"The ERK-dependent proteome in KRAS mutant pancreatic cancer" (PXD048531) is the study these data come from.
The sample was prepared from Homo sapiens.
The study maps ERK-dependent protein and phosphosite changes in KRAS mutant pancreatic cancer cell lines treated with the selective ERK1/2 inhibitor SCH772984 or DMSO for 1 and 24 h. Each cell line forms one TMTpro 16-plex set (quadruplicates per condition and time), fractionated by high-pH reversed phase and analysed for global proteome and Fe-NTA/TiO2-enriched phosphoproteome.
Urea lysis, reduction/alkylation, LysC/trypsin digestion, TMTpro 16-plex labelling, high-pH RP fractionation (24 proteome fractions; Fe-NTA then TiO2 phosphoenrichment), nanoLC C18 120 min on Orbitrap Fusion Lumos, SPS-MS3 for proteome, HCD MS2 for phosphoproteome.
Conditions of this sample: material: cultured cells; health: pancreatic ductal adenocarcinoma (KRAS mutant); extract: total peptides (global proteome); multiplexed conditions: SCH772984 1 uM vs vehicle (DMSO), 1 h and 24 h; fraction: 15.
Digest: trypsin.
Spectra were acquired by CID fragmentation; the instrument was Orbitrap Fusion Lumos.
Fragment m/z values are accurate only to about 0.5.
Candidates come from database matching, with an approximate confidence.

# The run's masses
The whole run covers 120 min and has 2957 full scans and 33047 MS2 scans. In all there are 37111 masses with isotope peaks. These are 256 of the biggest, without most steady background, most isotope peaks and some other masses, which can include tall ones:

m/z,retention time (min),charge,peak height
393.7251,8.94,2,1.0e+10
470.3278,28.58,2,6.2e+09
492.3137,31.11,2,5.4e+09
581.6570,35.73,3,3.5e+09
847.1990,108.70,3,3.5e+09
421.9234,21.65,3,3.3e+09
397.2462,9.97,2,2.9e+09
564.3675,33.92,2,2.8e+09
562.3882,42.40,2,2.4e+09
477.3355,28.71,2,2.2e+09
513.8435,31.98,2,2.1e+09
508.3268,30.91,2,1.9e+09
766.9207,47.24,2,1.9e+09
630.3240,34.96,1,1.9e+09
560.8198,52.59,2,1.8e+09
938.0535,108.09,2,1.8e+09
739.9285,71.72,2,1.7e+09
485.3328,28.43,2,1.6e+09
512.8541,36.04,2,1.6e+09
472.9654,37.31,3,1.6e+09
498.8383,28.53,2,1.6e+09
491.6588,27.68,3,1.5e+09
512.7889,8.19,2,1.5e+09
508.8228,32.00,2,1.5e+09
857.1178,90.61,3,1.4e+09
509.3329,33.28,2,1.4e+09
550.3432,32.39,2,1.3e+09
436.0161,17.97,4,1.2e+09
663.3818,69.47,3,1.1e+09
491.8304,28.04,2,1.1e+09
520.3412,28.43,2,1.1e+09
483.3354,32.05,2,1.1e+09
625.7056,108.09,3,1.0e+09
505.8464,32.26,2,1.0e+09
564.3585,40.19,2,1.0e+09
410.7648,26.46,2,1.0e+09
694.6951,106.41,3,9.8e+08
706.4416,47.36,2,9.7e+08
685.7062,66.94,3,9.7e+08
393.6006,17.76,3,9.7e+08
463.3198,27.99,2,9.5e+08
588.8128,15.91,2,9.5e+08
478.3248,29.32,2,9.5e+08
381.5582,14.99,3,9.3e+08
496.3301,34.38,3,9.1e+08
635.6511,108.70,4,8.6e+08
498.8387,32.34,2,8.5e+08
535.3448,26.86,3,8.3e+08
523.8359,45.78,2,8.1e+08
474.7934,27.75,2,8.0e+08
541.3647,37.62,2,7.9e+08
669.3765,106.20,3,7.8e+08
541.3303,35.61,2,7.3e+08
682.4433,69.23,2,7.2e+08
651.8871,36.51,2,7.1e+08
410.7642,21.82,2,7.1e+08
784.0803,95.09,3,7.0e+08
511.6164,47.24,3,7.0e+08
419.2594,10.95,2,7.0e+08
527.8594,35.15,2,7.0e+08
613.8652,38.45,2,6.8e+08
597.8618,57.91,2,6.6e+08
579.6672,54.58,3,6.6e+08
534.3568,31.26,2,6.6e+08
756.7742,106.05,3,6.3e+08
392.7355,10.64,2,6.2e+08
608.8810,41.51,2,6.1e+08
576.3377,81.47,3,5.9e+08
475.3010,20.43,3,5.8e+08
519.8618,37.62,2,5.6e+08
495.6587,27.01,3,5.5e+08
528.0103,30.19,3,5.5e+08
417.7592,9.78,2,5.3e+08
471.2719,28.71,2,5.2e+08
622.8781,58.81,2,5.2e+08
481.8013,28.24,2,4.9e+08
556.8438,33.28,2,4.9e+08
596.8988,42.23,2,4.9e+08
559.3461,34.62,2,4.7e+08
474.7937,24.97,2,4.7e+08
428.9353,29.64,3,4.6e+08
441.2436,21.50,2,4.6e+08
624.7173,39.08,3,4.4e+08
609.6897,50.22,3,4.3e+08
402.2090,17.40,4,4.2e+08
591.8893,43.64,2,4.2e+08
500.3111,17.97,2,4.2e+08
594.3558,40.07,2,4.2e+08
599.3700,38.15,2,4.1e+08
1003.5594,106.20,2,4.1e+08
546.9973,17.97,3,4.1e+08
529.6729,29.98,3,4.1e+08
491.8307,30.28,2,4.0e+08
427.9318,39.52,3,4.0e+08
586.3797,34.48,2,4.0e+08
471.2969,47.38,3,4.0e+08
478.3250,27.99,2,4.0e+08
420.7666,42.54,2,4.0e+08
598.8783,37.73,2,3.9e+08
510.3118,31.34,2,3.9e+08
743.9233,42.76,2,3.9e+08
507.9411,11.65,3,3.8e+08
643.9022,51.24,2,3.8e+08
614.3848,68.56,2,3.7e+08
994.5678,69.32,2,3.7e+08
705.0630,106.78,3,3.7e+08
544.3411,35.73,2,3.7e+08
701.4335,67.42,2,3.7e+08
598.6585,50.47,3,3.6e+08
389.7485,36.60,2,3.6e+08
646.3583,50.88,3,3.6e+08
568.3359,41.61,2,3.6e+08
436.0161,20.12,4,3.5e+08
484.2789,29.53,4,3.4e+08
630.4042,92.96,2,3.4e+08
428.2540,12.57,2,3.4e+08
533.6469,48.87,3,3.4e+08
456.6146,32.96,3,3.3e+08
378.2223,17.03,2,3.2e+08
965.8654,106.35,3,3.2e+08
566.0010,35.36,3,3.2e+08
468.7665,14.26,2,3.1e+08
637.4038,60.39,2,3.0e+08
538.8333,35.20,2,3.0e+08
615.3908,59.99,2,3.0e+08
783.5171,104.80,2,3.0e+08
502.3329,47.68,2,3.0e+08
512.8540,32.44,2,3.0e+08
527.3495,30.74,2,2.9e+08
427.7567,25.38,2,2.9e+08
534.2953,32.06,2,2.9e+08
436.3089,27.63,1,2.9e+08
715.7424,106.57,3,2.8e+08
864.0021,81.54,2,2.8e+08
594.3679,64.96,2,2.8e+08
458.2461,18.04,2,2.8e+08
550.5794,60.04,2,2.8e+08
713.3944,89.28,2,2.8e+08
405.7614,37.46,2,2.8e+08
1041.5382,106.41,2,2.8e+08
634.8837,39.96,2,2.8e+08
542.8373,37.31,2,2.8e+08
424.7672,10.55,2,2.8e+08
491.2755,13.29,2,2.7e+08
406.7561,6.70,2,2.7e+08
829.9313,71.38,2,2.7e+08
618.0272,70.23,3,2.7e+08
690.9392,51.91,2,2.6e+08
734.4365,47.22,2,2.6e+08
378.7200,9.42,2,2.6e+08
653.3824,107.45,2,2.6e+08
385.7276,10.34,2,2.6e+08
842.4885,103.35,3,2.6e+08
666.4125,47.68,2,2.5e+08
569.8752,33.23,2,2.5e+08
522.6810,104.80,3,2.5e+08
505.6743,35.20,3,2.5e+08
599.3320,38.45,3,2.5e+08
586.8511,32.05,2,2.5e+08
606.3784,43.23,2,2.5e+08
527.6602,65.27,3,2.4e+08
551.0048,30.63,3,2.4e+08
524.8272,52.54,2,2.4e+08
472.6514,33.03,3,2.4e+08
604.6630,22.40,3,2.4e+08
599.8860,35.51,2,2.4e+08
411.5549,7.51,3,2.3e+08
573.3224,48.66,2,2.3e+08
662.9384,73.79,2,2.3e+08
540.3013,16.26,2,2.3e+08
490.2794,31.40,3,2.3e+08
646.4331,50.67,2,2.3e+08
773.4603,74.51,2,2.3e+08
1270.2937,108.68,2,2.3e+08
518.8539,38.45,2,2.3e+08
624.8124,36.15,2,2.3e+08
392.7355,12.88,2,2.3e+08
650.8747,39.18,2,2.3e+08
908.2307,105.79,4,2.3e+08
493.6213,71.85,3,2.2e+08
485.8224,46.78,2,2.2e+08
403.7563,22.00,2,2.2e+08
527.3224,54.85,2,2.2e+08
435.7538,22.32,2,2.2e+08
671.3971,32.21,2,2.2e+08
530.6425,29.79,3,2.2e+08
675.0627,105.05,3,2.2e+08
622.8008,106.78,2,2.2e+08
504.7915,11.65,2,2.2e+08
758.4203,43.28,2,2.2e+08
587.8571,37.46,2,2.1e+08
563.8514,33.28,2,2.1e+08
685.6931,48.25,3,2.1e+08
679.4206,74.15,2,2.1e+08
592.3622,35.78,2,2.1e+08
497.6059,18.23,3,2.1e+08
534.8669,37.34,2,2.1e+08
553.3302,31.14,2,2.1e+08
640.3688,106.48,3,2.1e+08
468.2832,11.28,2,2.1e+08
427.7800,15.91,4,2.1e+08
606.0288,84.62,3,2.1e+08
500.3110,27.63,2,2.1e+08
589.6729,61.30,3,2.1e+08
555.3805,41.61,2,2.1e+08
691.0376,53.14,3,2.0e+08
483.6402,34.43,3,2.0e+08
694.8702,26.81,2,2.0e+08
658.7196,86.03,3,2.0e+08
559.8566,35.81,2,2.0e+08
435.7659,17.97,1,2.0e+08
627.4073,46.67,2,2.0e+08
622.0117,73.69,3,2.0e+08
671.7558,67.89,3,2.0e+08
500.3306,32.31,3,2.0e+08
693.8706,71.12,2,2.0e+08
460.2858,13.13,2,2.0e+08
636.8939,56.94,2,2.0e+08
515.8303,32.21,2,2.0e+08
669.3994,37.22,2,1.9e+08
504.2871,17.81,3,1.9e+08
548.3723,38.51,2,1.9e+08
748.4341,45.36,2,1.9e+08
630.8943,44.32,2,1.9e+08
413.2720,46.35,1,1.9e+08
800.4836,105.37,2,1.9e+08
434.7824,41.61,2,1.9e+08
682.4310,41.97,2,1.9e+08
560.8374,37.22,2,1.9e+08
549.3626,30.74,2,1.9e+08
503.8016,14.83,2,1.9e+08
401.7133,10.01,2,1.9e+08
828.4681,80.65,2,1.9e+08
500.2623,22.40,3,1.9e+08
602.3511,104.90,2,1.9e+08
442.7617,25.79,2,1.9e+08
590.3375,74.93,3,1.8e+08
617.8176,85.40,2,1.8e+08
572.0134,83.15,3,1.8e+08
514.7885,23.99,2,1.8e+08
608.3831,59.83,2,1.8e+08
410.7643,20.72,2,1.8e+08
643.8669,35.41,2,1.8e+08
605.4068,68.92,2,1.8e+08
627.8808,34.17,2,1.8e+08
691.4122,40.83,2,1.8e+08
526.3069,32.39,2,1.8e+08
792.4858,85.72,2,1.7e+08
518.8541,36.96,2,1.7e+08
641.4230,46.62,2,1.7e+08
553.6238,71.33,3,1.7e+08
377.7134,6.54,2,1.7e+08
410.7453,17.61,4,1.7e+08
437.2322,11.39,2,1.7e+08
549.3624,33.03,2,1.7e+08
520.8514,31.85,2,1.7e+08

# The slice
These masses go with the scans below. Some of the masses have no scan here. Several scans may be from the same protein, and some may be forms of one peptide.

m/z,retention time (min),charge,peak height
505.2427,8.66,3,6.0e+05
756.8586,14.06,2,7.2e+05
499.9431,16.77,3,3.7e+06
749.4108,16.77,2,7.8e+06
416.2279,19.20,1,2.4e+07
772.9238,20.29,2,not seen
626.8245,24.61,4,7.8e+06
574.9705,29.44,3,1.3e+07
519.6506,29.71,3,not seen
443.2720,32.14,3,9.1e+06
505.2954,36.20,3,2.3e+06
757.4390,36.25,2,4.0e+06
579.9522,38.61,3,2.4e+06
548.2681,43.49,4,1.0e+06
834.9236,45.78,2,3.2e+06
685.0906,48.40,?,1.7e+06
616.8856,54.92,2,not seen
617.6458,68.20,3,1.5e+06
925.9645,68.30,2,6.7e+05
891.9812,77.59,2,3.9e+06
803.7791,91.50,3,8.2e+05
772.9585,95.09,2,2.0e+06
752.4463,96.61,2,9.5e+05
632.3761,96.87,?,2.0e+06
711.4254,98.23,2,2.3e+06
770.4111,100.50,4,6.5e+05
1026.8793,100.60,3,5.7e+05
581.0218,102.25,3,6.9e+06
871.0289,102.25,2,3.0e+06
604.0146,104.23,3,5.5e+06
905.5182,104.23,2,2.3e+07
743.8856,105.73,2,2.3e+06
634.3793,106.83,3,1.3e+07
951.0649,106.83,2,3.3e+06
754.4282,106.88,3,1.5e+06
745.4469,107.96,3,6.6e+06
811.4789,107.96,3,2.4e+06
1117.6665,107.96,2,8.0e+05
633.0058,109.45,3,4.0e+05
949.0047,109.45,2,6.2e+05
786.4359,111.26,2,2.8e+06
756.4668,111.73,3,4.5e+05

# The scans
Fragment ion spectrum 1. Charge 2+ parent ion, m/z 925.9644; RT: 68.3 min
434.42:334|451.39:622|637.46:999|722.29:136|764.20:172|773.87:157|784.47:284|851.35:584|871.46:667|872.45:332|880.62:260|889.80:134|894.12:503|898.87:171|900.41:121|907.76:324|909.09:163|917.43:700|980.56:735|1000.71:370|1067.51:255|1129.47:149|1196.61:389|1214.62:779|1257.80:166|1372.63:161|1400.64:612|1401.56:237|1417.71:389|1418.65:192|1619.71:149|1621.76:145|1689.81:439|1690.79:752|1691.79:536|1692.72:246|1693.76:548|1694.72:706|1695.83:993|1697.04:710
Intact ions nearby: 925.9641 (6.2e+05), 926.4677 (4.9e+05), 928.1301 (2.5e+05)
Peptide: (tmtpro)-EC(cam)QEESFWK(tmtpro)
Match confidence: confident
Other possibilities: none found
Source protein: OCIA domain-containing protein 2 (OCIAD2, Q56VL3)
Peak annotations: 434.42 [b1]; 451.39 [y1]; 637.46 [y2]; 722.29 [b3]; 784.47 [y3]; 851.35 [b4]; 871.46 [y4]; 872.45 [y4 M+1]; 917.43 [parent-H2O++]; 980.56 [b5]; 1000.71 [y5]; 1067.51 [b6]; 1129.47 [y6]; 1196.61 [b7-H2O]; 1214.62 [b7]; 1257.80 [y7]; 1372.63 [a8]; 1400.64 [b8]; 1401.56 [b8 M+1]; 1417.71 [y8]; 1418.65 [y8 M+1]

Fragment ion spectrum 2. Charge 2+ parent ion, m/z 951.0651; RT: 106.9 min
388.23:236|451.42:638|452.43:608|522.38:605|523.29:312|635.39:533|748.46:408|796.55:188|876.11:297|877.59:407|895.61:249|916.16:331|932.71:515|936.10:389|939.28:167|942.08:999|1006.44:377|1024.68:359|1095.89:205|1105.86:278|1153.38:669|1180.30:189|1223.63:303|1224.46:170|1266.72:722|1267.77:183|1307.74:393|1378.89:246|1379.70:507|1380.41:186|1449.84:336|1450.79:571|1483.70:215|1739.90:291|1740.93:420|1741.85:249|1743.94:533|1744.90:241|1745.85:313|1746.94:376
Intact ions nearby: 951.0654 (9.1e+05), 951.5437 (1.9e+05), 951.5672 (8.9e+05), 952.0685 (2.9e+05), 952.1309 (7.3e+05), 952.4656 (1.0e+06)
Peptide: (tmtpro)-FAATTVEEILAK(tmtpro)
Match confidence: confident
Other possibilities: none found
Source protein: 182 kDa tankyrase-1-binding protein (TNKS1BP1, Q9C0C2)
Peak annotations: 451.42 [y1]; 522.38 [y2]; 635.39 [y3]; 748.46 [y4]; 796.55 [b5]; 877.59 [y5]; 895.61 [b6]; 942.08 [parent-H2O++]; 1006.44 [y6]; 1024.68 [b7]; 1266.72 [b9]; 1267.77 [b9 M+1]; 1307.74 [y9]; 1378.89 [y10]; 1379.70 [b10]; 1449.84 [y11]; 1450.79 [b11]

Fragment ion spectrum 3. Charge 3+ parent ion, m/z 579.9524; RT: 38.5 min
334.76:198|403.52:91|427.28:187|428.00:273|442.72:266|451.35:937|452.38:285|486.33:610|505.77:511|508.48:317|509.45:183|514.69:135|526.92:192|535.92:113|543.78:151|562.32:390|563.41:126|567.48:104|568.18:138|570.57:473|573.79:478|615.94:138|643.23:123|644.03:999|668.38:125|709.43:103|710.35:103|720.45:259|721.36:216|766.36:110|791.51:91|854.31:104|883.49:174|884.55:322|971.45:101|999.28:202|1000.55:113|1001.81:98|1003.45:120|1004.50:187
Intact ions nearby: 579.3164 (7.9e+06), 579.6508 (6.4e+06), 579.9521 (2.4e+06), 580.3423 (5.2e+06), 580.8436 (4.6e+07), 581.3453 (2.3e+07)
Peptide: none found

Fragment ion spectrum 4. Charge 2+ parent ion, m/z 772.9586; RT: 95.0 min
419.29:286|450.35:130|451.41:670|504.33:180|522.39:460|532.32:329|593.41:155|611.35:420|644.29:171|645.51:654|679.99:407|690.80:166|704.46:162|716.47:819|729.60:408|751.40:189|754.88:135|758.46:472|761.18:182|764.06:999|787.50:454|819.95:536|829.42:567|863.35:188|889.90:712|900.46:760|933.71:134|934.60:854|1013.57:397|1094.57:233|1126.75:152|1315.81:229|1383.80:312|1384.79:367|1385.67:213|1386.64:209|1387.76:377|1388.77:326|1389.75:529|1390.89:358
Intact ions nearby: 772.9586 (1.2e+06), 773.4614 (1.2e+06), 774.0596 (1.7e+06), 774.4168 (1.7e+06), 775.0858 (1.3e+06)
Peptide: (tmtpro)-NLLAAFC(cam)K(tmtpro)
Match confidence: confident
Other possibilities: none found
Source protein: Cohesin subunit SA-2 (STAG2, Q8N3U4)
Peak annotations: 419.29 [b1]; 451.41 [y1]; 504.33 [a2]; 532.32 [b2]; 593.41 [y2-H2O]; 611.35 [y2]; 645.51 [b3]; 716.47 [b4]; 758.46 [y3]; 764.06 [parent-H2O++]; 787.50 [b5]; 829.42 [y4]; 900.46 [y5]; 934.60 [b6]; 1013.57 [y6]; 1094.57 [b7]; 1126.75 [y7]

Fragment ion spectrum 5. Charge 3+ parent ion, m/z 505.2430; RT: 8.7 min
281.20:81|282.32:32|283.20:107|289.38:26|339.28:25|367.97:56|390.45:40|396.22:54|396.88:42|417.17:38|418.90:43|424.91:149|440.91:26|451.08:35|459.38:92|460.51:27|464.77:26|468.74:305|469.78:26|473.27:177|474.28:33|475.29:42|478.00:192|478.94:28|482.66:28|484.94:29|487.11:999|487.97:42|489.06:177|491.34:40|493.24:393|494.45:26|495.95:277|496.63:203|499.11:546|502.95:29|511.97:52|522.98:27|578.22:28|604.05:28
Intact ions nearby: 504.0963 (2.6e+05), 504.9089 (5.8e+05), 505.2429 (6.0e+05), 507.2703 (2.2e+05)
Peptide: (tmtpro)-SVSSGNEDEER selected as M+1
Match confidence: probable
Other possibilities: none found
Source protein: C2 calcium-dependent domain-containing protein 4B (C2CD4B, A6NLJ0)
Peak annotations: 424.91 [y7++]; 459.38 [y8-H2O++]; 473.27 [b2-H2O]; 474.28 [b2-H2O M+1]; 491.34 [b2]; 499.11 [parent-H2O+++]

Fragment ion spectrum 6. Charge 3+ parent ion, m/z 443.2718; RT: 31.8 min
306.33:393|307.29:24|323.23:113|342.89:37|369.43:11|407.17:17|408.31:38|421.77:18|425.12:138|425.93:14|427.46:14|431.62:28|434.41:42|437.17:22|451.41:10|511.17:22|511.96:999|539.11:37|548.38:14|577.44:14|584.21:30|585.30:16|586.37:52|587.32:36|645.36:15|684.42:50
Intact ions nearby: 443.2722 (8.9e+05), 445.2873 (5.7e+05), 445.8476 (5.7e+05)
Peptide: no confident match

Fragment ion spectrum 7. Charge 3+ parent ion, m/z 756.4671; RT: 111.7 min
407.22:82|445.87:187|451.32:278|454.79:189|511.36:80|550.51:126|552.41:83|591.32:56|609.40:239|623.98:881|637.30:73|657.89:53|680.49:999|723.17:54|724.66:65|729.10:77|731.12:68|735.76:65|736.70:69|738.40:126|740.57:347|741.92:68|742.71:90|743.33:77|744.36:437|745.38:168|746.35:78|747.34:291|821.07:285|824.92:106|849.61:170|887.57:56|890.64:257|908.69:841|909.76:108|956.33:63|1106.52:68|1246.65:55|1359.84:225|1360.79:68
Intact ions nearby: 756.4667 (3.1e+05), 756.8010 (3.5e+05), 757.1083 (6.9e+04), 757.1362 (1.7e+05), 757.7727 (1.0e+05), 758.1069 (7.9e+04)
Peptide: (tmtpro)-LVLLELNFLPTTGTK(tmtpro)
Match confidence: probable
Other possibilities: none found
Source protein: 26S proteasome non-ATPase regulatory subunit 8 (PSMD8, P48556)
Peak annotations: 451.32 [y1]; 454.79 [y6++]; 511.36 [y7++]; 550.51 [b7++]; 552.41 [y2]; 591.32 [y3-H2O]; 609.40 [y3]; 623.98 [b8++]; 680.49 [b9++]; 729.10 [b10++]; 821.07 [b12-H2O++]; 849.61 [b13-H2O++]; 908.69 [y6]; 909.76 [y6 M+1]; 1246.65 [b8]; 1359.84 [b9]; 1360.79 [b9 M+1]

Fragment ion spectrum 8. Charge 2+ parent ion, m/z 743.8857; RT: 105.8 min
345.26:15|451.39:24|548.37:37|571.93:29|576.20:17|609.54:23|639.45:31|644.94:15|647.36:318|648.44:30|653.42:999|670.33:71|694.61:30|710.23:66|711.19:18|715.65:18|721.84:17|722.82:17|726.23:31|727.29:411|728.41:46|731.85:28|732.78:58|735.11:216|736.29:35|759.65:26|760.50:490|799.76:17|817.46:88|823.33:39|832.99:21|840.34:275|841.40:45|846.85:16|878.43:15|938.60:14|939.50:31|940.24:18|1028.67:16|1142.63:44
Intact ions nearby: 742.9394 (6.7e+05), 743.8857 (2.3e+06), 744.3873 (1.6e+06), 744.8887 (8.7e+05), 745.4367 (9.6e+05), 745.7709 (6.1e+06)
Peptide: (tmtpro)-GWVLGPNNYY
Match confidence: confident
Other possibilities: none found
Source protein: 26S proteasome non-ATPase regulatory subunit 8 (PSMD8, P48556)
Peak annotations: 548.37 [b2]; 647.36 [b3]; 648.44 [b3 M+1]; 670.33 [y5]; 710.23 [y6-NH3]; 711.19 [y6-NH3 M+1]; 727.29 [y6]; 728.41 [y6 M+1]; 735.11 [parent-H2O++]; 760.50 [b4]; 817.46 [b5]; 823.33 [y7-NH3]; 840.34 [y7]; 841.40 [y7 M+1]; 939.50 [y8]; 1028.67 [b7]; 1142.63 [b8]

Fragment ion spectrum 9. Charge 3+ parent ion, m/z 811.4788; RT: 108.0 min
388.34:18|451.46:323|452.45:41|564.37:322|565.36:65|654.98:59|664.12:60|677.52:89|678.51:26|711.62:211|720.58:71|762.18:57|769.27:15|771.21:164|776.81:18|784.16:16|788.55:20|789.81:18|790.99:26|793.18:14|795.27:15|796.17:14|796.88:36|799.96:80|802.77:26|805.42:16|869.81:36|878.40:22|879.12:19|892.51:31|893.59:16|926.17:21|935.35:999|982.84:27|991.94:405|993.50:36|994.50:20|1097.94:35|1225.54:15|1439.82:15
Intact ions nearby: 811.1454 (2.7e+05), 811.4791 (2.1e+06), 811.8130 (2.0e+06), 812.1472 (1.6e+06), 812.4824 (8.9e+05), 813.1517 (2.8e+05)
Peptide: (tmtpro)-TYTVNTLQTLTSQLLK(tmtpro)
Match confidence: confident
Other possibilities: none found
Source protein: Conserved oligomeric Golgi complex subunit 3 (COG3, Q96JB2)
Peak annotations: 451.46 [y1]; 452.45 [y1 M+1]; 564.37 [y2]; 565.36 [y2 M+1]; 654.98 [b9-H2O++]; 664.12 [b9++]; 677.52 [y3]; 678.51 [y3 M+1]; 711.62 [b10-H2O++]; 720.58 [b10++]; 762.18 [b11-H2O++]; 771.21 [b11++]; 788.55 [y4-NH3]; 878.40 [b13++]; 892.51 [y5]; 893.59 [y5 M+1]; 926.17 [b14-H2O++]; 935.35 [b14++]; 982.84 [b15-H2O++]; 991.94 [b15++]; 993.50 [y6]; 994.50 [y6 M+1]; 1439.82 [b10]

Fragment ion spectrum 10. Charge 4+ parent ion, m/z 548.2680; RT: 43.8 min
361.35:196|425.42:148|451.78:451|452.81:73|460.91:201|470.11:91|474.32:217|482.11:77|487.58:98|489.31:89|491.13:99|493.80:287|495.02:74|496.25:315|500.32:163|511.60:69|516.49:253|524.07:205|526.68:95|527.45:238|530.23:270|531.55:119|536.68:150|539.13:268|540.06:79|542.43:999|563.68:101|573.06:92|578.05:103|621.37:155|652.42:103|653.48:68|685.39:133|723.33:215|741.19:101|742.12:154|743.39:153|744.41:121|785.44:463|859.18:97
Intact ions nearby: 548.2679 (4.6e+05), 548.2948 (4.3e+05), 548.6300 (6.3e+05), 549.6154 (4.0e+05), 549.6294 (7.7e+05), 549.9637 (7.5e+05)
Peptide: (tmtpro)-HVC(cam)THNVADC(cam)AFLEGR
Match confidence: probable
Other possibilities: none found
Source protein: Plexin-A1 (PLXNA1, Q9UIW2)
Peak annotations: 361.35 [y3]; 474.32 [y4]; 527.45 [b6++]; 621.37 [y5]; 785.44 [b11++]; 859.18 [b12++]

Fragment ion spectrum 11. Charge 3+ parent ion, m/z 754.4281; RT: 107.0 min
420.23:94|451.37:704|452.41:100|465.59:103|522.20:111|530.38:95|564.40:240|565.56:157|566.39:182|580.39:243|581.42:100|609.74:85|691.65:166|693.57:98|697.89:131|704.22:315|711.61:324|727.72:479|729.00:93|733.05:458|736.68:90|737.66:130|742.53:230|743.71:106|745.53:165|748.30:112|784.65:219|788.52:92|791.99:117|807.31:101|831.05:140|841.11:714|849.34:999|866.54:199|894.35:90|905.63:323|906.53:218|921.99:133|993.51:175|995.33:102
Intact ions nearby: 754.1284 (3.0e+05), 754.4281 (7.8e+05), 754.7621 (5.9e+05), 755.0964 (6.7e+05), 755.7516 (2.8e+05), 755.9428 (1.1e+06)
Peptide: (tmtpro)-LELSFVNSDLQM(ox)LK(tmtpro)
Match confidence: probable
Other possibilities: none found
Source protein: Rhophilin-2 (RHPN2, Q8IUC4)
Peak annotations: 451.37 [y1]; 452.41 [y1 M+1]; 564.40 [y2]; 711.61 [y3]; 849.34 [b12++]; 894.35 [b5]; 993.51 [b6]

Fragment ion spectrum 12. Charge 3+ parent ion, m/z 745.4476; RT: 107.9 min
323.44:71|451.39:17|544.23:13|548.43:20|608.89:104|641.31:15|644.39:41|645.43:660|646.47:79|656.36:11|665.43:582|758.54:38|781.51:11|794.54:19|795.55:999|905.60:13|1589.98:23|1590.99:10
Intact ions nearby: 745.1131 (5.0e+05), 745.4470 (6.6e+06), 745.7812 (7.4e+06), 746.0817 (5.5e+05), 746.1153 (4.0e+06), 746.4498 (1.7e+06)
Peptide: (tmtpro)-TSVPVLDAELFIPPK(tmtpro)
Match confidence: probable
Other possibilities: none found
Source protein: Elongator complex protein 1 (ELP1, O95163)
Peak annotations: 323.44 [y3++]; 451.39 [y1]; 548.43 [y2]; 608.89 [b9++]; 645.43 [y3]; 646.47 [y3 M+1]; 665.43 [b10++]; 758.54 [y4]; 795.55 [b12++]; 905.60 [y5]; 1589.98 [b12]; 1590.99 [b12 M+1]

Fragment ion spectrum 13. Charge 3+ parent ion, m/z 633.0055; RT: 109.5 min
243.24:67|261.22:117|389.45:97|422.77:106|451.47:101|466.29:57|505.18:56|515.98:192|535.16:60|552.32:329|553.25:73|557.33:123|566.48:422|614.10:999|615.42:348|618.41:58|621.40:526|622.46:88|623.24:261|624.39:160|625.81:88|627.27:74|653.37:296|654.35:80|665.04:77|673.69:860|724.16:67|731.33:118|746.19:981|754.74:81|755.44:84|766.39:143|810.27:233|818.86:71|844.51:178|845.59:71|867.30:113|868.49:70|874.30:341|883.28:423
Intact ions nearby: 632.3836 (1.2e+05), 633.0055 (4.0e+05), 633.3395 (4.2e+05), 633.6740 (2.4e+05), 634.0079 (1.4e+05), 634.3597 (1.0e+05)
Peptide: (tmtpro)-SLPEIWTLTYQQN
Match confidence: probable
Other possibilities: none found
Source protein: Elongator complex protein 1 (ELP1, O95163)
Peak annotations: 243.24 [y2-H2O]; 261.22 [y2]; 389.45 [y3]; 422.77 [b5++]; 505.18 [b2]; 515.98 [b6++]; 535.16 [y4-NH3]; 552.32 [y4]; 553.25 [y4 M+1]; 557.33 [b7-H2O++]; 566.48 [b7++]; 614.10 [b8-H2O++]; 623.24 [b8++]; 627.27 [parent-H2O+++]; 653.37 [y5]; 654.35 [y5 M+1]; 673.69 [b9++]; 731.33 [b4]; 746.19 [b10-H2O++]; 766.39 [y6]; 810.27 [b11-H2O++]; 818.86 [b11++]; 844.51 [b5]; 845.59 [b5 M+1]; 867.30 [y7]; 868.49 [y7 M+1]; 874.30 [b12-H2O++]; 883.28 [b12++]

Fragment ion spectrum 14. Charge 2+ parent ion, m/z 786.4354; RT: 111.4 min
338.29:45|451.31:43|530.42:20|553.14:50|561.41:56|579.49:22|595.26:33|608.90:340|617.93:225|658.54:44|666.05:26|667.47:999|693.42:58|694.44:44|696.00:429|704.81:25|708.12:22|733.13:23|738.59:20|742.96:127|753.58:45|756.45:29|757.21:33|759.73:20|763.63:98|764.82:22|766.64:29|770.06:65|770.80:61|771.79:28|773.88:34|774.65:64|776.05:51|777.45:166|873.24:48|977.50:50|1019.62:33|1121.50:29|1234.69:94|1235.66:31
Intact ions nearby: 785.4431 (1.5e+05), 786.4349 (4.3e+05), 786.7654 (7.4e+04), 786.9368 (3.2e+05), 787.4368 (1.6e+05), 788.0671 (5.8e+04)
Peptide: (tmtpro)-TFPLDVGSIVGY
Match confidence: probable
Other possibilities: none found
Source protein: Prolyl endopeptidase (PREP, P48147)
Peak annotations: 338.29 [y3]; 451.31 [y4]; 595.26 [y6]; 763.63 [b4]; 764.82 [b4 M+1]; 777.45 [parent-H2O++]; 977.50 [b6]; 1019.62 [y10]; 1121.50 [b8]; 1234.69 [b9]; 1235.66 [b9 M+1]

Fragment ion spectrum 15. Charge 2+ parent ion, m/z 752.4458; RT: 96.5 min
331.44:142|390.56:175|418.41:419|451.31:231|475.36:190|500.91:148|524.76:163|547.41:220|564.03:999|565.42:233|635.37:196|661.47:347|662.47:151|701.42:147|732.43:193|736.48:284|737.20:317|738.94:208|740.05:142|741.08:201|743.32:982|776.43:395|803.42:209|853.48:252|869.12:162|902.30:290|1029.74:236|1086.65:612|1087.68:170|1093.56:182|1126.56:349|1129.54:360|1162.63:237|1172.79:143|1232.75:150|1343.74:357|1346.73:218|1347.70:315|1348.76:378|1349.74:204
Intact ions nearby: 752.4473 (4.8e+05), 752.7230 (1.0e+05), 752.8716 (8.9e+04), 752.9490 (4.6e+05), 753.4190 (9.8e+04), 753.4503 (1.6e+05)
Peptide: (tmtpro)-LGPETGLLFPR
Match confidence: probable
Other possibilities: none found
Source protein: Methionine--tRNA ligase, mitochondrial (MARS2, Q96GW9)
Peak annotations: 390.56 [a1]; 418.41 [b1]; 475.36 [b2]; 701.42 [b4]; 743.32 [parent-H2O++]; 803.42 [y7]; 1029.74 [y9]; 1086.65 [y10]; 1087.68 [y10 M+1]; 1232.75 [b9]

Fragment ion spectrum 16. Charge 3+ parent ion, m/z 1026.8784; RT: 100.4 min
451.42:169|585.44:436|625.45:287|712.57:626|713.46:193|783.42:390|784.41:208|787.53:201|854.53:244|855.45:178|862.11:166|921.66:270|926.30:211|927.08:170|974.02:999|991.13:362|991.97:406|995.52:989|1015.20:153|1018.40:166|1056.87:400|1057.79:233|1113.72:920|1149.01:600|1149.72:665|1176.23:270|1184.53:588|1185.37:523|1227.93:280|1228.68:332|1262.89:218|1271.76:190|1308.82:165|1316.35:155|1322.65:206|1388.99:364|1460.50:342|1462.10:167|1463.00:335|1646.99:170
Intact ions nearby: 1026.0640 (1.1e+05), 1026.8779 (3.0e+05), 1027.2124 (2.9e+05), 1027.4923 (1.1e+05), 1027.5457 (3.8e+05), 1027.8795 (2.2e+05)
Peptide: (tmtpro)-C(cam)PARPPPSGSQGLLEEMLAASSSK(tmtpro)
Match confidence: probable
Other possibilities: none found
Source protein: 182 kDa tankyrase-1-binding protein (TNKS1BP1, Q9C0C2)
Peak annotations: 451.42 [y1]; 625.45 [y3]; 712.57 [y4]; 713.46 [y4 M+1]; 783.42 [y5]; 784.41 [y5 M+1]; 854.53 [y6]; 862.11 [b14++]; 926.30 [b15++]; 991.13 [b16++]; 1056.87 [b17++]; 1149.01 [b19++]; 1149.72 [b8-H2O]; 1184.53 [b20++]; 1227.93 [b21++ or y9]

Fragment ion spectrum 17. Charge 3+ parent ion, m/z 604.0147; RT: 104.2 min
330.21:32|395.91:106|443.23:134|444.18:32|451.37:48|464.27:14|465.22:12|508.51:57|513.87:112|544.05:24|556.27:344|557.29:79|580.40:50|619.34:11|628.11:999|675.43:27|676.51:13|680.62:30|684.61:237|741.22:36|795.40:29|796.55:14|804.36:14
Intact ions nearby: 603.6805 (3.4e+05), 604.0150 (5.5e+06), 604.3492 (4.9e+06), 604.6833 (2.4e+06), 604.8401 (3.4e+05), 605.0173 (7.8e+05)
Peptide: (ac)-TDALLPAAPQPLEK(tmtpro)
Match confidence: confident
Other possibilities: none found
Source protein: Rhophilin-2 (RHPN2, Q8IUC4)
Peak annotations: 330.21 [b3]; 395.91 [y4++]; 443.23 [b4]; 444.18 [b4 M+1]; 451.37 [y1]; 508.51 [y6++]; 544.05 [y7++]; 556.27 [b5]; 557.29 [b5 M+1]; 580.40 [y2]; 628.11 [y9++]; 680.62 [b13++]; 684.61 [y10++]; 741.22 [y11++]; 795.40 [b8]; 796.55 [b8 M+1]

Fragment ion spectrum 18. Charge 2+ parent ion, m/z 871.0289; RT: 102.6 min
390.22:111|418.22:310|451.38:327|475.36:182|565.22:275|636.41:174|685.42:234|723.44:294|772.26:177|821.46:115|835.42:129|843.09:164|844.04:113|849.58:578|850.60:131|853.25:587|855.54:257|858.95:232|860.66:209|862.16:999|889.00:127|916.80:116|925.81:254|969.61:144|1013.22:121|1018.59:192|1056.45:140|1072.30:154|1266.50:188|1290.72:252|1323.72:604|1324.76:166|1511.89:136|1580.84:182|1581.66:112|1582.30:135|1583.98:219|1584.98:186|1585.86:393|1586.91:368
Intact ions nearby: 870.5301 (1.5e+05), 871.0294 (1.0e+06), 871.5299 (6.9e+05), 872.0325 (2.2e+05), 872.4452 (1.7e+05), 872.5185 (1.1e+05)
Peptide: (tmtpro)-LGPLSVFSANK(tmtpro)
Match confidence: confident
Other possibilities: none found
Source protein: Rhophilin-2 (RHPN2, Q8IUC4)
Peak annotations: 390.22 [a1]; 418.22 [b1]; 451.38 [y1]; 475.36 [b2]; 565.22 [y2]; 636.41 [y3]; 685.42 [b4]; 723.44 [y4]; 862.16 [parent-H2O++]; 969.61 [y6]; 1018.59 [b7]; 1056.45 [y7]; 1290.72 [b10]; 1323.72 [y10]; 1324.76 [y10 M+1]

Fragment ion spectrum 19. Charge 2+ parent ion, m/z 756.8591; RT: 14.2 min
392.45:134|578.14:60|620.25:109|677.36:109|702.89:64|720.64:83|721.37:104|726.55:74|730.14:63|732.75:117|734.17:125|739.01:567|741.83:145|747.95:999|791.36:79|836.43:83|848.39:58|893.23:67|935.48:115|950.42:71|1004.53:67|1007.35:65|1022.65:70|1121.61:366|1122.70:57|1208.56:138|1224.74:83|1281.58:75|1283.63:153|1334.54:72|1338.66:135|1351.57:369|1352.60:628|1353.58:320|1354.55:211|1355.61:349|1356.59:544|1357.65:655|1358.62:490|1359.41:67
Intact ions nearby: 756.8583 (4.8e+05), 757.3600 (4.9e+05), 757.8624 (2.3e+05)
Peptide: (tmtpro)-SVSSGNEDEER
Match confidence: probable
Other possibilities: none found
Source protein: C2 calcium-dependent domain-containing protein 4B (C2CD4B, A6NLJ0)
Peak annotations: 392.45 [b1]; 677.36 [y5]; 747.95 [parent-H2O++]; 791.36 [y6]; 836.43 [b6]; 848.39 [y7]; 935.48 [y8]; 1004.53 [y9-H2O]; 1022.65 [y9]; 1121.61 [y10]; 1122.70 [y10 M+1]; 1338.66 [b10]

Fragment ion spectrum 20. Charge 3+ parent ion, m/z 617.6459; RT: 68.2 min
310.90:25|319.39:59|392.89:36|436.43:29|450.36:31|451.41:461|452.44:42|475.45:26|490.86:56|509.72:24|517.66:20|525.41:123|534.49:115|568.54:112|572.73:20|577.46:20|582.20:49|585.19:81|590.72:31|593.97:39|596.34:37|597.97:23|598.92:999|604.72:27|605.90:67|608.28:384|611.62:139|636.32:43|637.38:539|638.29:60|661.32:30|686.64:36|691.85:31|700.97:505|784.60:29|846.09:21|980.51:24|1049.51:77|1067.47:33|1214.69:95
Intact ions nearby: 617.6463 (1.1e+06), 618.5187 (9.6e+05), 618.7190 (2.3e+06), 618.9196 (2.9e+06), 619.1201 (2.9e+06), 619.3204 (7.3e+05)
The same neutral mass as scan 1, in a different charge state and at about the same time. The peaks in common include that scan's b5, b6, b7, y1, y2 and y3.
Peptide: (tmtpro)-EC(cam)QEESFWK(tmtpro)
Match confidence: confident
Other possibilities: none found
Source protein: OCIA domain-containing protein 2 (OCIAD2, Q56VL3)
Peak annotations: 319.39 [y2++]; 392.89 [y3++]; 436.43 [y4++]; 451.41 [y1]; 452.44 [y1 M+1]; 490.86 [b5++]; 525.41 [b6-H2O++]; 534.49 [b6++]; 598.92 [b7-H2O++]; 611.62 [parent-H2O+++]; 637.38 [y2]; 638.29 [y2 M+1]; 691.85 [b8-H2O++]; 700.97 [b8++]; 784.60 [y3]; 980.51 [b5]; 1049.51 [b6-H2O]; 1067.47 [b6]; 1214.69 [b7]

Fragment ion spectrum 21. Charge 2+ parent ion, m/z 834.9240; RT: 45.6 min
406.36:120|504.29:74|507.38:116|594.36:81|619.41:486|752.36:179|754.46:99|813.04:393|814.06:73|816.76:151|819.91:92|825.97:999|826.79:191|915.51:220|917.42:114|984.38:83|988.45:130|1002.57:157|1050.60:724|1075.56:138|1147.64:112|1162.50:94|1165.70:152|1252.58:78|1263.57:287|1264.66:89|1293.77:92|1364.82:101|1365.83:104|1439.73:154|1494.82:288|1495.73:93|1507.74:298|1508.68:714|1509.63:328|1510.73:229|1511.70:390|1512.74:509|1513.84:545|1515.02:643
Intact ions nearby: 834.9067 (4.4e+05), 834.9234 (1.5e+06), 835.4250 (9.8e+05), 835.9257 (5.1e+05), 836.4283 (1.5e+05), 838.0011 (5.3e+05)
Peptide: (tmtpro)-TTSSAYSYSLER
Match confidence: confident
Other possibilities: none found
Source protein: Pyruvate dehydrogenase phosphatase regulatory subunit, mitochondrial (PDPR, Q8NCN5)
Peak annotations: 406.36 [b1]; 504.29 [y4]; 507.38 [b2]; 594.36 [b3]; 752.36 [b5]; 754.46 [y6]; 825.97 [parent-H2O++]; 915.51 [b6]; 917.42 [y7]; 988.45 [y8]; 1002.57 [b7]; 1075.56 [y9]; 1147.64 [b8-H2O]; 1162.50 [y10]; 1165.70 [b8]; 1252.58 [b9]; 1263.57 [y11]; 1264.66 [y11 M+1]; 1365.83 [b10]; 1494.82 [b11]; 1495.73 [b11 M+1]

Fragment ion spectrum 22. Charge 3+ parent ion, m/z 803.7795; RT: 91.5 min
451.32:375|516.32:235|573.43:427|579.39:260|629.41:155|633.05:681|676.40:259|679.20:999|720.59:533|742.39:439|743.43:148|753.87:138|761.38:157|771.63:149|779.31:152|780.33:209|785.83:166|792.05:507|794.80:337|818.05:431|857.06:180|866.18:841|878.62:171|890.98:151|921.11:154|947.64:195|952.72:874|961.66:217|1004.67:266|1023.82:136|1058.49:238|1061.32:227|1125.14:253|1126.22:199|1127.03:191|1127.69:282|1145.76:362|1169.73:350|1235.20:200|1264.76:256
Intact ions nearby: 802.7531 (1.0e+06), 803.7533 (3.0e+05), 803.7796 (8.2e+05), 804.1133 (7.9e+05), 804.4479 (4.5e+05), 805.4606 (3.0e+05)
Peptide: (tmtpro)-C(cam)LTPPGQSPGSAPIIININR
Match confidence: probable
Other possibilities: none found
Source protein: Plexin-A1 (PLXNA1, Q9UIW2)
Peak annotations: 516.32 [y4]; 573.43 [b8++]; 629.41 [y5]; 633.05 [y12++]; 676.40 [y13++]; 679.20 [b3]; 720.59 [b12-H2O++]; 742.39 [y6]; 743.43 [y6 M+1]; 857.06 [y17-H2O++]; 866.18 [y17++]; 890.98 [b15++]; 947.64 [b16++]; 952.72 [y8]; 1004.67 [b17++]; 1023.82 [y9]; 1058.49 [b7]; 1061.32 [b18++]; 1127.69 [b8-H2O]; 1145.76 [b8]; 1264.76 [y12]

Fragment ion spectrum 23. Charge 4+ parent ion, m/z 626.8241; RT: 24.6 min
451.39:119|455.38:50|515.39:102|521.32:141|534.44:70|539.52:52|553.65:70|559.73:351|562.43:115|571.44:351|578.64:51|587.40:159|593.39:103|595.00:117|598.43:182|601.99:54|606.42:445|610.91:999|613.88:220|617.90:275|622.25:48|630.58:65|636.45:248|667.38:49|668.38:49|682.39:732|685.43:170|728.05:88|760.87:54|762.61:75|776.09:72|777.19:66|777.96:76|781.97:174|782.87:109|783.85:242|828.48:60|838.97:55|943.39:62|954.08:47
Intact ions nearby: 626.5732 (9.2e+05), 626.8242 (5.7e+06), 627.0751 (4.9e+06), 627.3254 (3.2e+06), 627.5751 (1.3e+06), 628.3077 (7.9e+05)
Peptide: no confident match

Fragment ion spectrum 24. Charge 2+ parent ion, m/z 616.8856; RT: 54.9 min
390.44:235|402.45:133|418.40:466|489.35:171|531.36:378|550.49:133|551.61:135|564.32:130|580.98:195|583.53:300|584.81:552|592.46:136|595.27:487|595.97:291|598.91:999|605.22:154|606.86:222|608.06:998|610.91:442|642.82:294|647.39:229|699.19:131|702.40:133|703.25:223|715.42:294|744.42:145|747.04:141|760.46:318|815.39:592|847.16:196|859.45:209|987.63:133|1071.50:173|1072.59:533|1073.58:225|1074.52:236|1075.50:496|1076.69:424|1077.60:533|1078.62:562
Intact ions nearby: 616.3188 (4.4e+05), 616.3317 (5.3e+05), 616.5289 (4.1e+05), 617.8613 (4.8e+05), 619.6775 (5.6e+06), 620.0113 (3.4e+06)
Peptide: (tmtpro)-IASAIVQAR
Match confidence: confident
Other possibilities: none found
Source protein: 12S rRNA N(4)-cytidine methyltransferase METTL15 (METTL15, A6NJ78)
Peak annotations: 390.44 [a1]; 418.40 [b1]; 489.35 [b2]; 608.06 [parent-H2O++]; 647.39 [b4]; 744.42 [y7]; 760.46 [b5]; 815.39 [y8]; 859.45 [b6]; 987.63 [b7]

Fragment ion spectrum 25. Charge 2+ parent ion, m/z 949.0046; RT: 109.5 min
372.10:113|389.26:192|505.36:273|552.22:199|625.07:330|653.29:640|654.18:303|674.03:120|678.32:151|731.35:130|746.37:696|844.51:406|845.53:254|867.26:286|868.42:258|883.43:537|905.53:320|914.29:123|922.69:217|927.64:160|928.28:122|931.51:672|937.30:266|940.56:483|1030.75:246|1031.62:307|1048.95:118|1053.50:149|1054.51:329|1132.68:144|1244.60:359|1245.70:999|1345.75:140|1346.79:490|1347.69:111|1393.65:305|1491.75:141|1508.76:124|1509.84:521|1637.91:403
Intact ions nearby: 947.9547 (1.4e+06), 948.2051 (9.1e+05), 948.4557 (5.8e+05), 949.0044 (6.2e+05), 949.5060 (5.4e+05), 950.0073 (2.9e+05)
Same neutral mass as scan 13, in a different charge state and at about the same time. Recurring here: scan 13's b2, b4, b5, y3, y4, y5 and y7.
Peptide: (tmtpro)-SLPEIWTLTYQQN
Match confidence: confident
Other possibilities: none found
Source protein: Elongator complex protein 1 (ELP1, O95163)
Peak annotations: 372.10 [y3-NH3]; 389.26 [y3]; 505.36 [b2]; 552.22 [y4]; 653.29 [y5]; 654.18 [y5 M+1]; 731.35 [b4]; 844.51 [b5]; 845.53 [b5 M+1]; 867.26 [y7]; 1030.75 [b6]; 1053.50 [y8]; 1244.60 [b8]; 1345.75 [b9]; 1508.76 [b10]

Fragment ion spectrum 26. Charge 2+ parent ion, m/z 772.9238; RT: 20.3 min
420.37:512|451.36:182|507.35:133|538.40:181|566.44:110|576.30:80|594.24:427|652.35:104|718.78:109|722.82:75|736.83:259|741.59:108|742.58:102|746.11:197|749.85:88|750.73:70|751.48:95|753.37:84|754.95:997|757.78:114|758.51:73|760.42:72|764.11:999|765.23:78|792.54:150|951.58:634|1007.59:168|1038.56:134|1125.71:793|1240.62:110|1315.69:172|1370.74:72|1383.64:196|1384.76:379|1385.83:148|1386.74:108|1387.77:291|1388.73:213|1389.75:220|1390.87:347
Peptide: (tmtpro)-DSSPTTNSK(tmtpro)
Match confidence: confident
Other possibilities: none found
Source protein: Eukaryotic translation initiation factor 4E transporter (EIF4ENIF1, Q9NRA8)
Peak annotations: 420.37 [b1]; 451.36 [y1]; 507.35 [b2]; 538.40 [y2]; 566.44 [a3]; 576.30 [b3-H2O]; 594.24 [b3]; 652.35 [y3]; 753.37 [y4]; 764.11 [parent-H2O++]; 792.54 [b5]; 951.58 [y6]; 1007.59 [b7]; 1038.56 [y7]; 1125.71 [y8]

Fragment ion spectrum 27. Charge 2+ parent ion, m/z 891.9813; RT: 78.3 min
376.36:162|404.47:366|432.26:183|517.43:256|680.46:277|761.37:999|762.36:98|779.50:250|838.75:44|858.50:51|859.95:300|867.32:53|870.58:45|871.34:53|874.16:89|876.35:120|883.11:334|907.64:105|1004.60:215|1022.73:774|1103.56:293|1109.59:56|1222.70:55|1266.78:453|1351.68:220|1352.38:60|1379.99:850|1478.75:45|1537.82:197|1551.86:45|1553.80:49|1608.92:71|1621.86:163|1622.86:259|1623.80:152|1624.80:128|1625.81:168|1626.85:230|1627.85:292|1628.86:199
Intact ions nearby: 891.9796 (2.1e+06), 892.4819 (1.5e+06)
Peptide: (tmtpro)-VLYVQDSLEGEAR
Match confidence: confident
Other possibilities: none found
Source protein: Prolyl endopeptidase (PREP, P48147)
Peak annotations: 376.36 [a1]; 404.47 [b1]; 432.26 [y4]; 517.43 [b2]; 680.46 [b3]; 761.37 [y7]; 762.36 [y7 M+1]; 779.50 [b4]; 858.50 [y8-H2O]; 876.35 [y8]; 883.11 [parent-H2O++]; 907.64 [b5]; 1004.60 [y9 or b6-H2O]; 1022.73 [b6]; 1103.56 [y10]; 1109.59 [b7]; 1222.70 [b8]; 1266.78 [y11]; 1351.68 [b9]; 1379.99 [y12]; 1537.82 [b11]; 1608.92 [b12]

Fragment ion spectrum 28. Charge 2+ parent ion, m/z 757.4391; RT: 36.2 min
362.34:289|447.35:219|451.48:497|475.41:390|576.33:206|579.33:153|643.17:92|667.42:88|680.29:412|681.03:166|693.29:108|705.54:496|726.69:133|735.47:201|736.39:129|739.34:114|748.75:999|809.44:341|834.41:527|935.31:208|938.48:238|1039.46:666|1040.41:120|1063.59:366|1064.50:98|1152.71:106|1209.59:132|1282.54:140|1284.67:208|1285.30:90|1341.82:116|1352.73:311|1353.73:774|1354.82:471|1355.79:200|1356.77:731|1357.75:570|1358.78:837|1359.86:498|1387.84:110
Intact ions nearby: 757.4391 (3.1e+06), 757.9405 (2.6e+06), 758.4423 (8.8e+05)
Peptide: (tmtpro)-GITEETQK(tmtpro)
Match confidence: confident
Other possibilities: none found
Source protein: Mediator of RNA polymerase II transcription subunit 14 (MED14, O60244)
Peak annotations: 362.34 [b1]; 447.35 [a2]; 451.48 [y1]; 475.41 [b2]; 576.33 [b3]; 579.33 [y2]; 680.29 [y3]; 705.54 [b4]; 748.75 [parent-H2O++]; 809.44 [y4]; 834.41 [b5]; 935.31 [b6]; 938.48 [y5]; 1039.46 [y6]; 1040.41 [y6 M+1]; 1063.59 [b7]; 1064.50 [b7 M+1]; 1152.71 [y7]

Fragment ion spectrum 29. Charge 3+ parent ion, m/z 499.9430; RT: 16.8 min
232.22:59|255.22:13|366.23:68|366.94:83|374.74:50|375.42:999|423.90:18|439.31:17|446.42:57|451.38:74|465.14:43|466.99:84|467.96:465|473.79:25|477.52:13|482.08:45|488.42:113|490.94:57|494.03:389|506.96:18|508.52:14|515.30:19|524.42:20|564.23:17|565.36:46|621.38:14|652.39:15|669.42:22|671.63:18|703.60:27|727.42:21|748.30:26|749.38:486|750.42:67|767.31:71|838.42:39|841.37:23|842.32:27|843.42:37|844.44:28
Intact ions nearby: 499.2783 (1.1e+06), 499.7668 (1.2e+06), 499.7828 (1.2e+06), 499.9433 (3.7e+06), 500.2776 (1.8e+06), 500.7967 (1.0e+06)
Peptide: (tmtpro)-GDSGQPSNK(tmtpro)
Match confidence: confident
Other possibilities: none found
Source protein: RNA polymerase-associated protein LEO1 (LEO1, Q8WVC0)
Peak annotations: 375.42 [y4++ or b5++]; 451.38 [y1]; 466.99 [b7++]; 467.96 [y6++]; 494.03 [parent-H2O+++]; 524.42 [b8++]; 565.36 [y2]; 621.38 [b4]; 749.38 [y4 or b5]

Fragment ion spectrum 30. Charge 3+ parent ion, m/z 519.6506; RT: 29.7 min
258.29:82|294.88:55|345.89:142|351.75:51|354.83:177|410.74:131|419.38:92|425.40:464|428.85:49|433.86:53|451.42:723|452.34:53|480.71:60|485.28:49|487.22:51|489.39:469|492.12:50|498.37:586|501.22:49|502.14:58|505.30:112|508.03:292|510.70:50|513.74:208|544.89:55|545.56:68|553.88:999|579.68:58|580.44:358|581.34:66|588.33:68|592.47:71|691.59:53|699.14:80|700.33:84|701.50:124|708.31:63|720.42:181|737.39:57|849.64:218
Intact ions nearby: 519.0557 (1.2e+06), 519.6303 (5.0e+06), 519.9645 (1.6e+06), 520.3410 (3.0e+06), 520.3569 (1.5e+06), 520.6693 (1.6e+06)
Peptide: (tmtpro)-FAGQIREK(tmtpro)
Match confidence: possible
Other possibilities: none found
Source protein: Protein FAM83A (FAM83A, Q86UY5), if the peptide is right
Peak annotations: 345.89 [b4-H2O++ or y6+++]; 354.83 [b4++]; 425.40 [y4++]; 451.42 [y1]; 489.39 [y5++ or b6++]; 505.30 [b2-H2O]; 513.74 [parent-H2O+++]; 580.44 [y2 or b3]; 849.64 [y4]

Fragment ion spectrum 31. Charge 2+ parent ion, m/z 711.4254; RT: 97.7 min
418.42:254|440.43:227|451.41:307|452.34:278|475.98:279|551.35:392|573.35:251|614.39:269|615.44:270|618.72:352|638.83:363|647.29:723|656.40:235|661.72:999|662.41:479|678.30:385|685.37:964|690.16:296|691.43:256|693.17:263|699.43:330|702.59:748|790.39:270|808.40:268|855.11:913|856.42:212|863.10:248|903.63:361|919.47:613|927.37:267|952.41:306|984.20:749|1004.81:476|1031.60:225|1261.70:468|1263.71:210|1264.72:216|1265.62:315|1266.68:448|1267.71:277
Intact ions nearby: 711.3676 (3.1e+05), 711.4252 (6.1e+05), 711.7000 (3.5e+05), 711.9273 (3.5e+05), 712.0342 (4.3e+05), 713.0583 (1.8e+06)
Peptide: (tmtpro)-LFNEAAAIIR
Match confidence: possible
Other possibilities: none found
Source protein: Protein C19orf12 (C19orf12, Q9NSK7), if the peptide is right
Peak annotations: 418.42 [b1]; 614.39 [y6]; 662.41 [b3-NH3]; 702.59 [parent-H2O++]; 790.39 [b4-H2O]; 808.40 [b4]; 1004.81 [y9]

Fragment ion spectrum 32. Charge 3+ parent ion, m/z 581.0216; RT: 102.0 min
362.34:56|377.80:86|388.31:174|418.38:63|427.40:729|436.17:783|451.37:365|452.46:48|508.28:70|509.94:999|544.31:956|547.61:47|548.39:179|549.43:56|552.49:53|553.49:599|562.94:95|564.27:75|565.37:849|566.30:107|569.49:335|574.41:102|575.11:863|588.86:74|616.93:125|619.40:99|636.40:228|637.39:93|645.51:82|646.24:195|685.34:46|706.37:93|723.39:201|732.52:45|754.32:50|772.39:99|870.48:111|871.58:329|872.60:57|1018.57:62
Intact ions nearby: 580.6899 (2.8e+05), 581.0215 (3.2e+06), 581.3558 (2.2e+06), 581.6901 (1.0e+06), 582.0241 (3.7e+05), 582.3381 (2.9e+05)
The same neutral mass as scan 18, in a different charge state. Shared peaks include scan 18's b1, b4, b7, y1, y2, y3 and y4.
Peptide: (tmtpro)-LGPLSVFSANK(tmtpro)
Match confidence: confident
Other possibilities: none found
Source protein: Rhophilin-2 (RHPN2, Q8IUC4)
Peak annotations: 362.34 [y4++]; 377.80 [b5-H2O++]; 418.38 [b1]; 436.17 [b6++ or y5++]; 451.37 [y1]; 452.46 [y1 M+1]; 509.94 [b7++]; 544.31 [a3 or b8-H2O++]; 548.39 [y2-NH3]; 549.43 [y2-NH3 M+1]; 553.49 [b8++]; 565.37 [y2]; 566.30 [y2 M+1]; 575.11 [parent-H2O+++]; 588.86 [b9++]; 619.40 [y3-NH3]; 636.40 [y3]; 637.39 [y3 M+1]; 646.24 [b10++]; 685.34 [b4]; 706.37 [y4-NH3]; 723.39 [y4]; 772.39 [b5]; 870.48 [y5]; 871.58 [b6]; 872.60 [b6 M+1]; 1018.57 [b7]

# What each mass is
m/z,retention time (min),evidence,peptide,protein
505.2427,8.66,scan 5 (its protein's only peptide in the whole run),(tmtpro)-SVSSGNEDEER selected as M+1,C2CD4B (rests on one peptide)
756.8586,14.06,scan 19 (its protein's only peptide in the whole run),(tmtpro)-SVSSGNEDEER,C2CD4B (rests on one peptide)
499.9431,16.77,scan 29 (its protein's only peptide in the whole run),(tmtpro)-GDSGQPSNK(tmtpro),LEO1 (rests on one peptide)
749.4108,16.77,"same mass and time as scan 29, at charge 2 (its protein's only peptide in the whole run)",(tmtpro)-GDSGQPSNK(tmtpro),LEO1 (rests on one peptide)
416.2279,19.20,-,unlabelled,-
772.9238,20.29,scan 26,(tmtpro)-DSSPTTNSK(tmtpro),EIF4ENIF1
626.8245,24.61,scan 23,unlabelled,-
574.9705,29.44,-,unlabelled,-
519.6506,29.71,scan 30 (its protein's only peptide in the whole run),(tmtpro)-FAGQIREK(tmtpro) (only a guess),"FAM83A, if the peptide is right (rests on one peptide)"
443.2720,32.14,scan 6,unlabelled,-
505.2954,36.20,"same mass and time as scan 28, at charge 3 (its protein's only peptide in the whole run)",(tmtpro)-GITEETQK(tmtpro),MED14 (rests on one peptide)
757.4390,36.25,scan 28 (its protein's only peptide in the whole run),(tmtpro)-GITEETQK(tmtpro),MED14 (rests on one peptide)
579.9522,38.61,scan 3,unlabelled,-
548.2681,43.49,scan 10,(tmtpro)-HVC(cam)THNVADC(cam)AFLEGR,PLXNA1
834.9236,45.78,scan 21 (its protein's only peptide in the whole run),(tmtpro)-TTSSAYSYSLER,PDPR (rests on one peptide)
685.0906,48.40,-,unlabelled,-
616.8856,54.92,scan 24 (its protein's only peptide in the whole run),(tmtpro)-IASAIVQAR,METTL15 (rests on one peptide)
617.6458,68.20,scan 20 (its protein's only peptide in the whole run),(tmtpro)-EC(cam)QEESFWK(tmtpro),OCIAD2 (rests on one peptide)
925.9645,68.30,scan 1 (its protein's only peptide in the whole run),(tmtpro)-EC(cam)QEESFWK(tmtpro),OCIAD2 (rests on one peptide)
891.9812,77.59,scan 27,(tmtpro)-VLYVQDSLEGEAR,PREP
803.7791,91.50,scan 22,(tmtpro)-C(cam)LTPPGQSPGSAPIIININR,PLXNA1
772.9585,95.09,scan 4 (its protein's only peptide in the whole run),(tmtpro)-NLLAAFC(cam)K(tmtpro),STAG2 (rests on one peptide)
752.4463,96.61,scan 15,(tmtpro)-LGPETGLLFPR,MARS2
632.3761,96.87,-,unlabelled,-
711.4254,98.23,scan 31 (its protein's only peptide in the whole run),(tmtpro)-LFNEAAAIIR (uncertain),"C19orf12, if the peptide is right (rests on one peptide)"
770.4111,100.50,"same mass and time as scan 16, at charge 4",(tmtpro)-C(cam)PARPPPSGSQGLLEEMLAASSSK(tmtpro),TNKS1BP1
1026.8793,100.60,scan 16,(tmtpro)-C(cam)PARPPPSGSQGLLEEMLAASSSK(tmtpro),TNKS1BP1
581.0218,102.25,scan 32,(tmtpro)-LGPLSVFSANK(tmtpro),RHPN2
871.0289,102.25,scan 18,(tmtpro)-LGPLSVFSANK(tmtpro),RHPN2
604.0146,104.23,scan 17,(ac)-TDALLPAAPQPLEK(tmtpro),RHPN2
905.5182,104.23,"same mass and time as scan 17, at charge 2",(ac)-TDALLPAAPQPLEK(tmtpro),RHPN2
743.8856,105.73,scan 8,(tmtpro)-GWVLGPNNYY,PSMD8
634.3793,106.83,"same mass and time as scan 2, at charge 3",(tmtpro)-FAATTVEEILAK(tmtpro),TNKS1BP1
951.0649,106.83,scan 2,(tmtpro)-FAATTVEEILAK(tmtpro),TNKS1BP1
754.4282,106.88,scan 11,(tmtpro)-LELSFVNSDLQM(ox)LK(tmtpro),RHPN2
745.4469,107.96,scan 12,(tmtpro)-TSVPVLDAELFIPPK(tmtpro),ELP1
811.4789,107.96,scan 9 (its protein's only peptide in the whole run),(tmtpro)-TYTVNTLQTLTSQLLK(tmtpro),COG3 (rests on one peptide)
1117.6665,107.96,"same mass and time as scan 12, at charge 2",(tmtpro)-TSVPVLDAELFIPPK(tmtpro),ELP1
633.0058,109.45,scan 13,(tmtpro)-SLPEIWTLTYQQN,ELP1
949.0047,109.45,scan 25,(tmtpro)-SLPEIWTLTYQQN,ELP1
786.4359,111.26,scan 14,(tmtpro)-TFPLDVGSIVGY,PREP
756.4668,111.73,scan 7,(tmtpro)-LVLLELNFLPTTGTK(tmtpro),PSMD8

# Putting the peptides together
- Scans 2 and 16: 2 peptides of 182 kDa tankyrase-1-binding protein (TNKS1BP1, Q9C0C2). These scans cover residues 156-167 and 1443-1466 of its 1729 residues.
- Scans 7 and 8: 2 peptides of 26S proteasome non-ATPase regulatory subunit 8 (PSMD8, P48556). These scans cover residues 121-135 and 307-316 of its 350 residues.
- Scans 10 and 22: 2 peptides of Plexin-A1 (PLXNA1, Q9UIW2). These scans cover residues 684-699 and 1013-1032 of its 1896 residues.
- Scans 11, 17, 18 and 32: 3 peptides of Rhophilin-2 (RHPN2, Q8IUC4). These scans cover residues 2-15, 75-88 and 499-509 of its 686 residues.
- Scans 12, 13 and 25: 2 peptides of Elongator complex protein 1 (ELP1, O95163). These scans cover residues 1269-1281 and 1305-1319 of its 1332 residues.
- Scans 14 and 27: 2 peptides of Prolyl endopeptidase (PREP, P48147). These scans cover residues 99-111 and 374-385 of its 710 residues.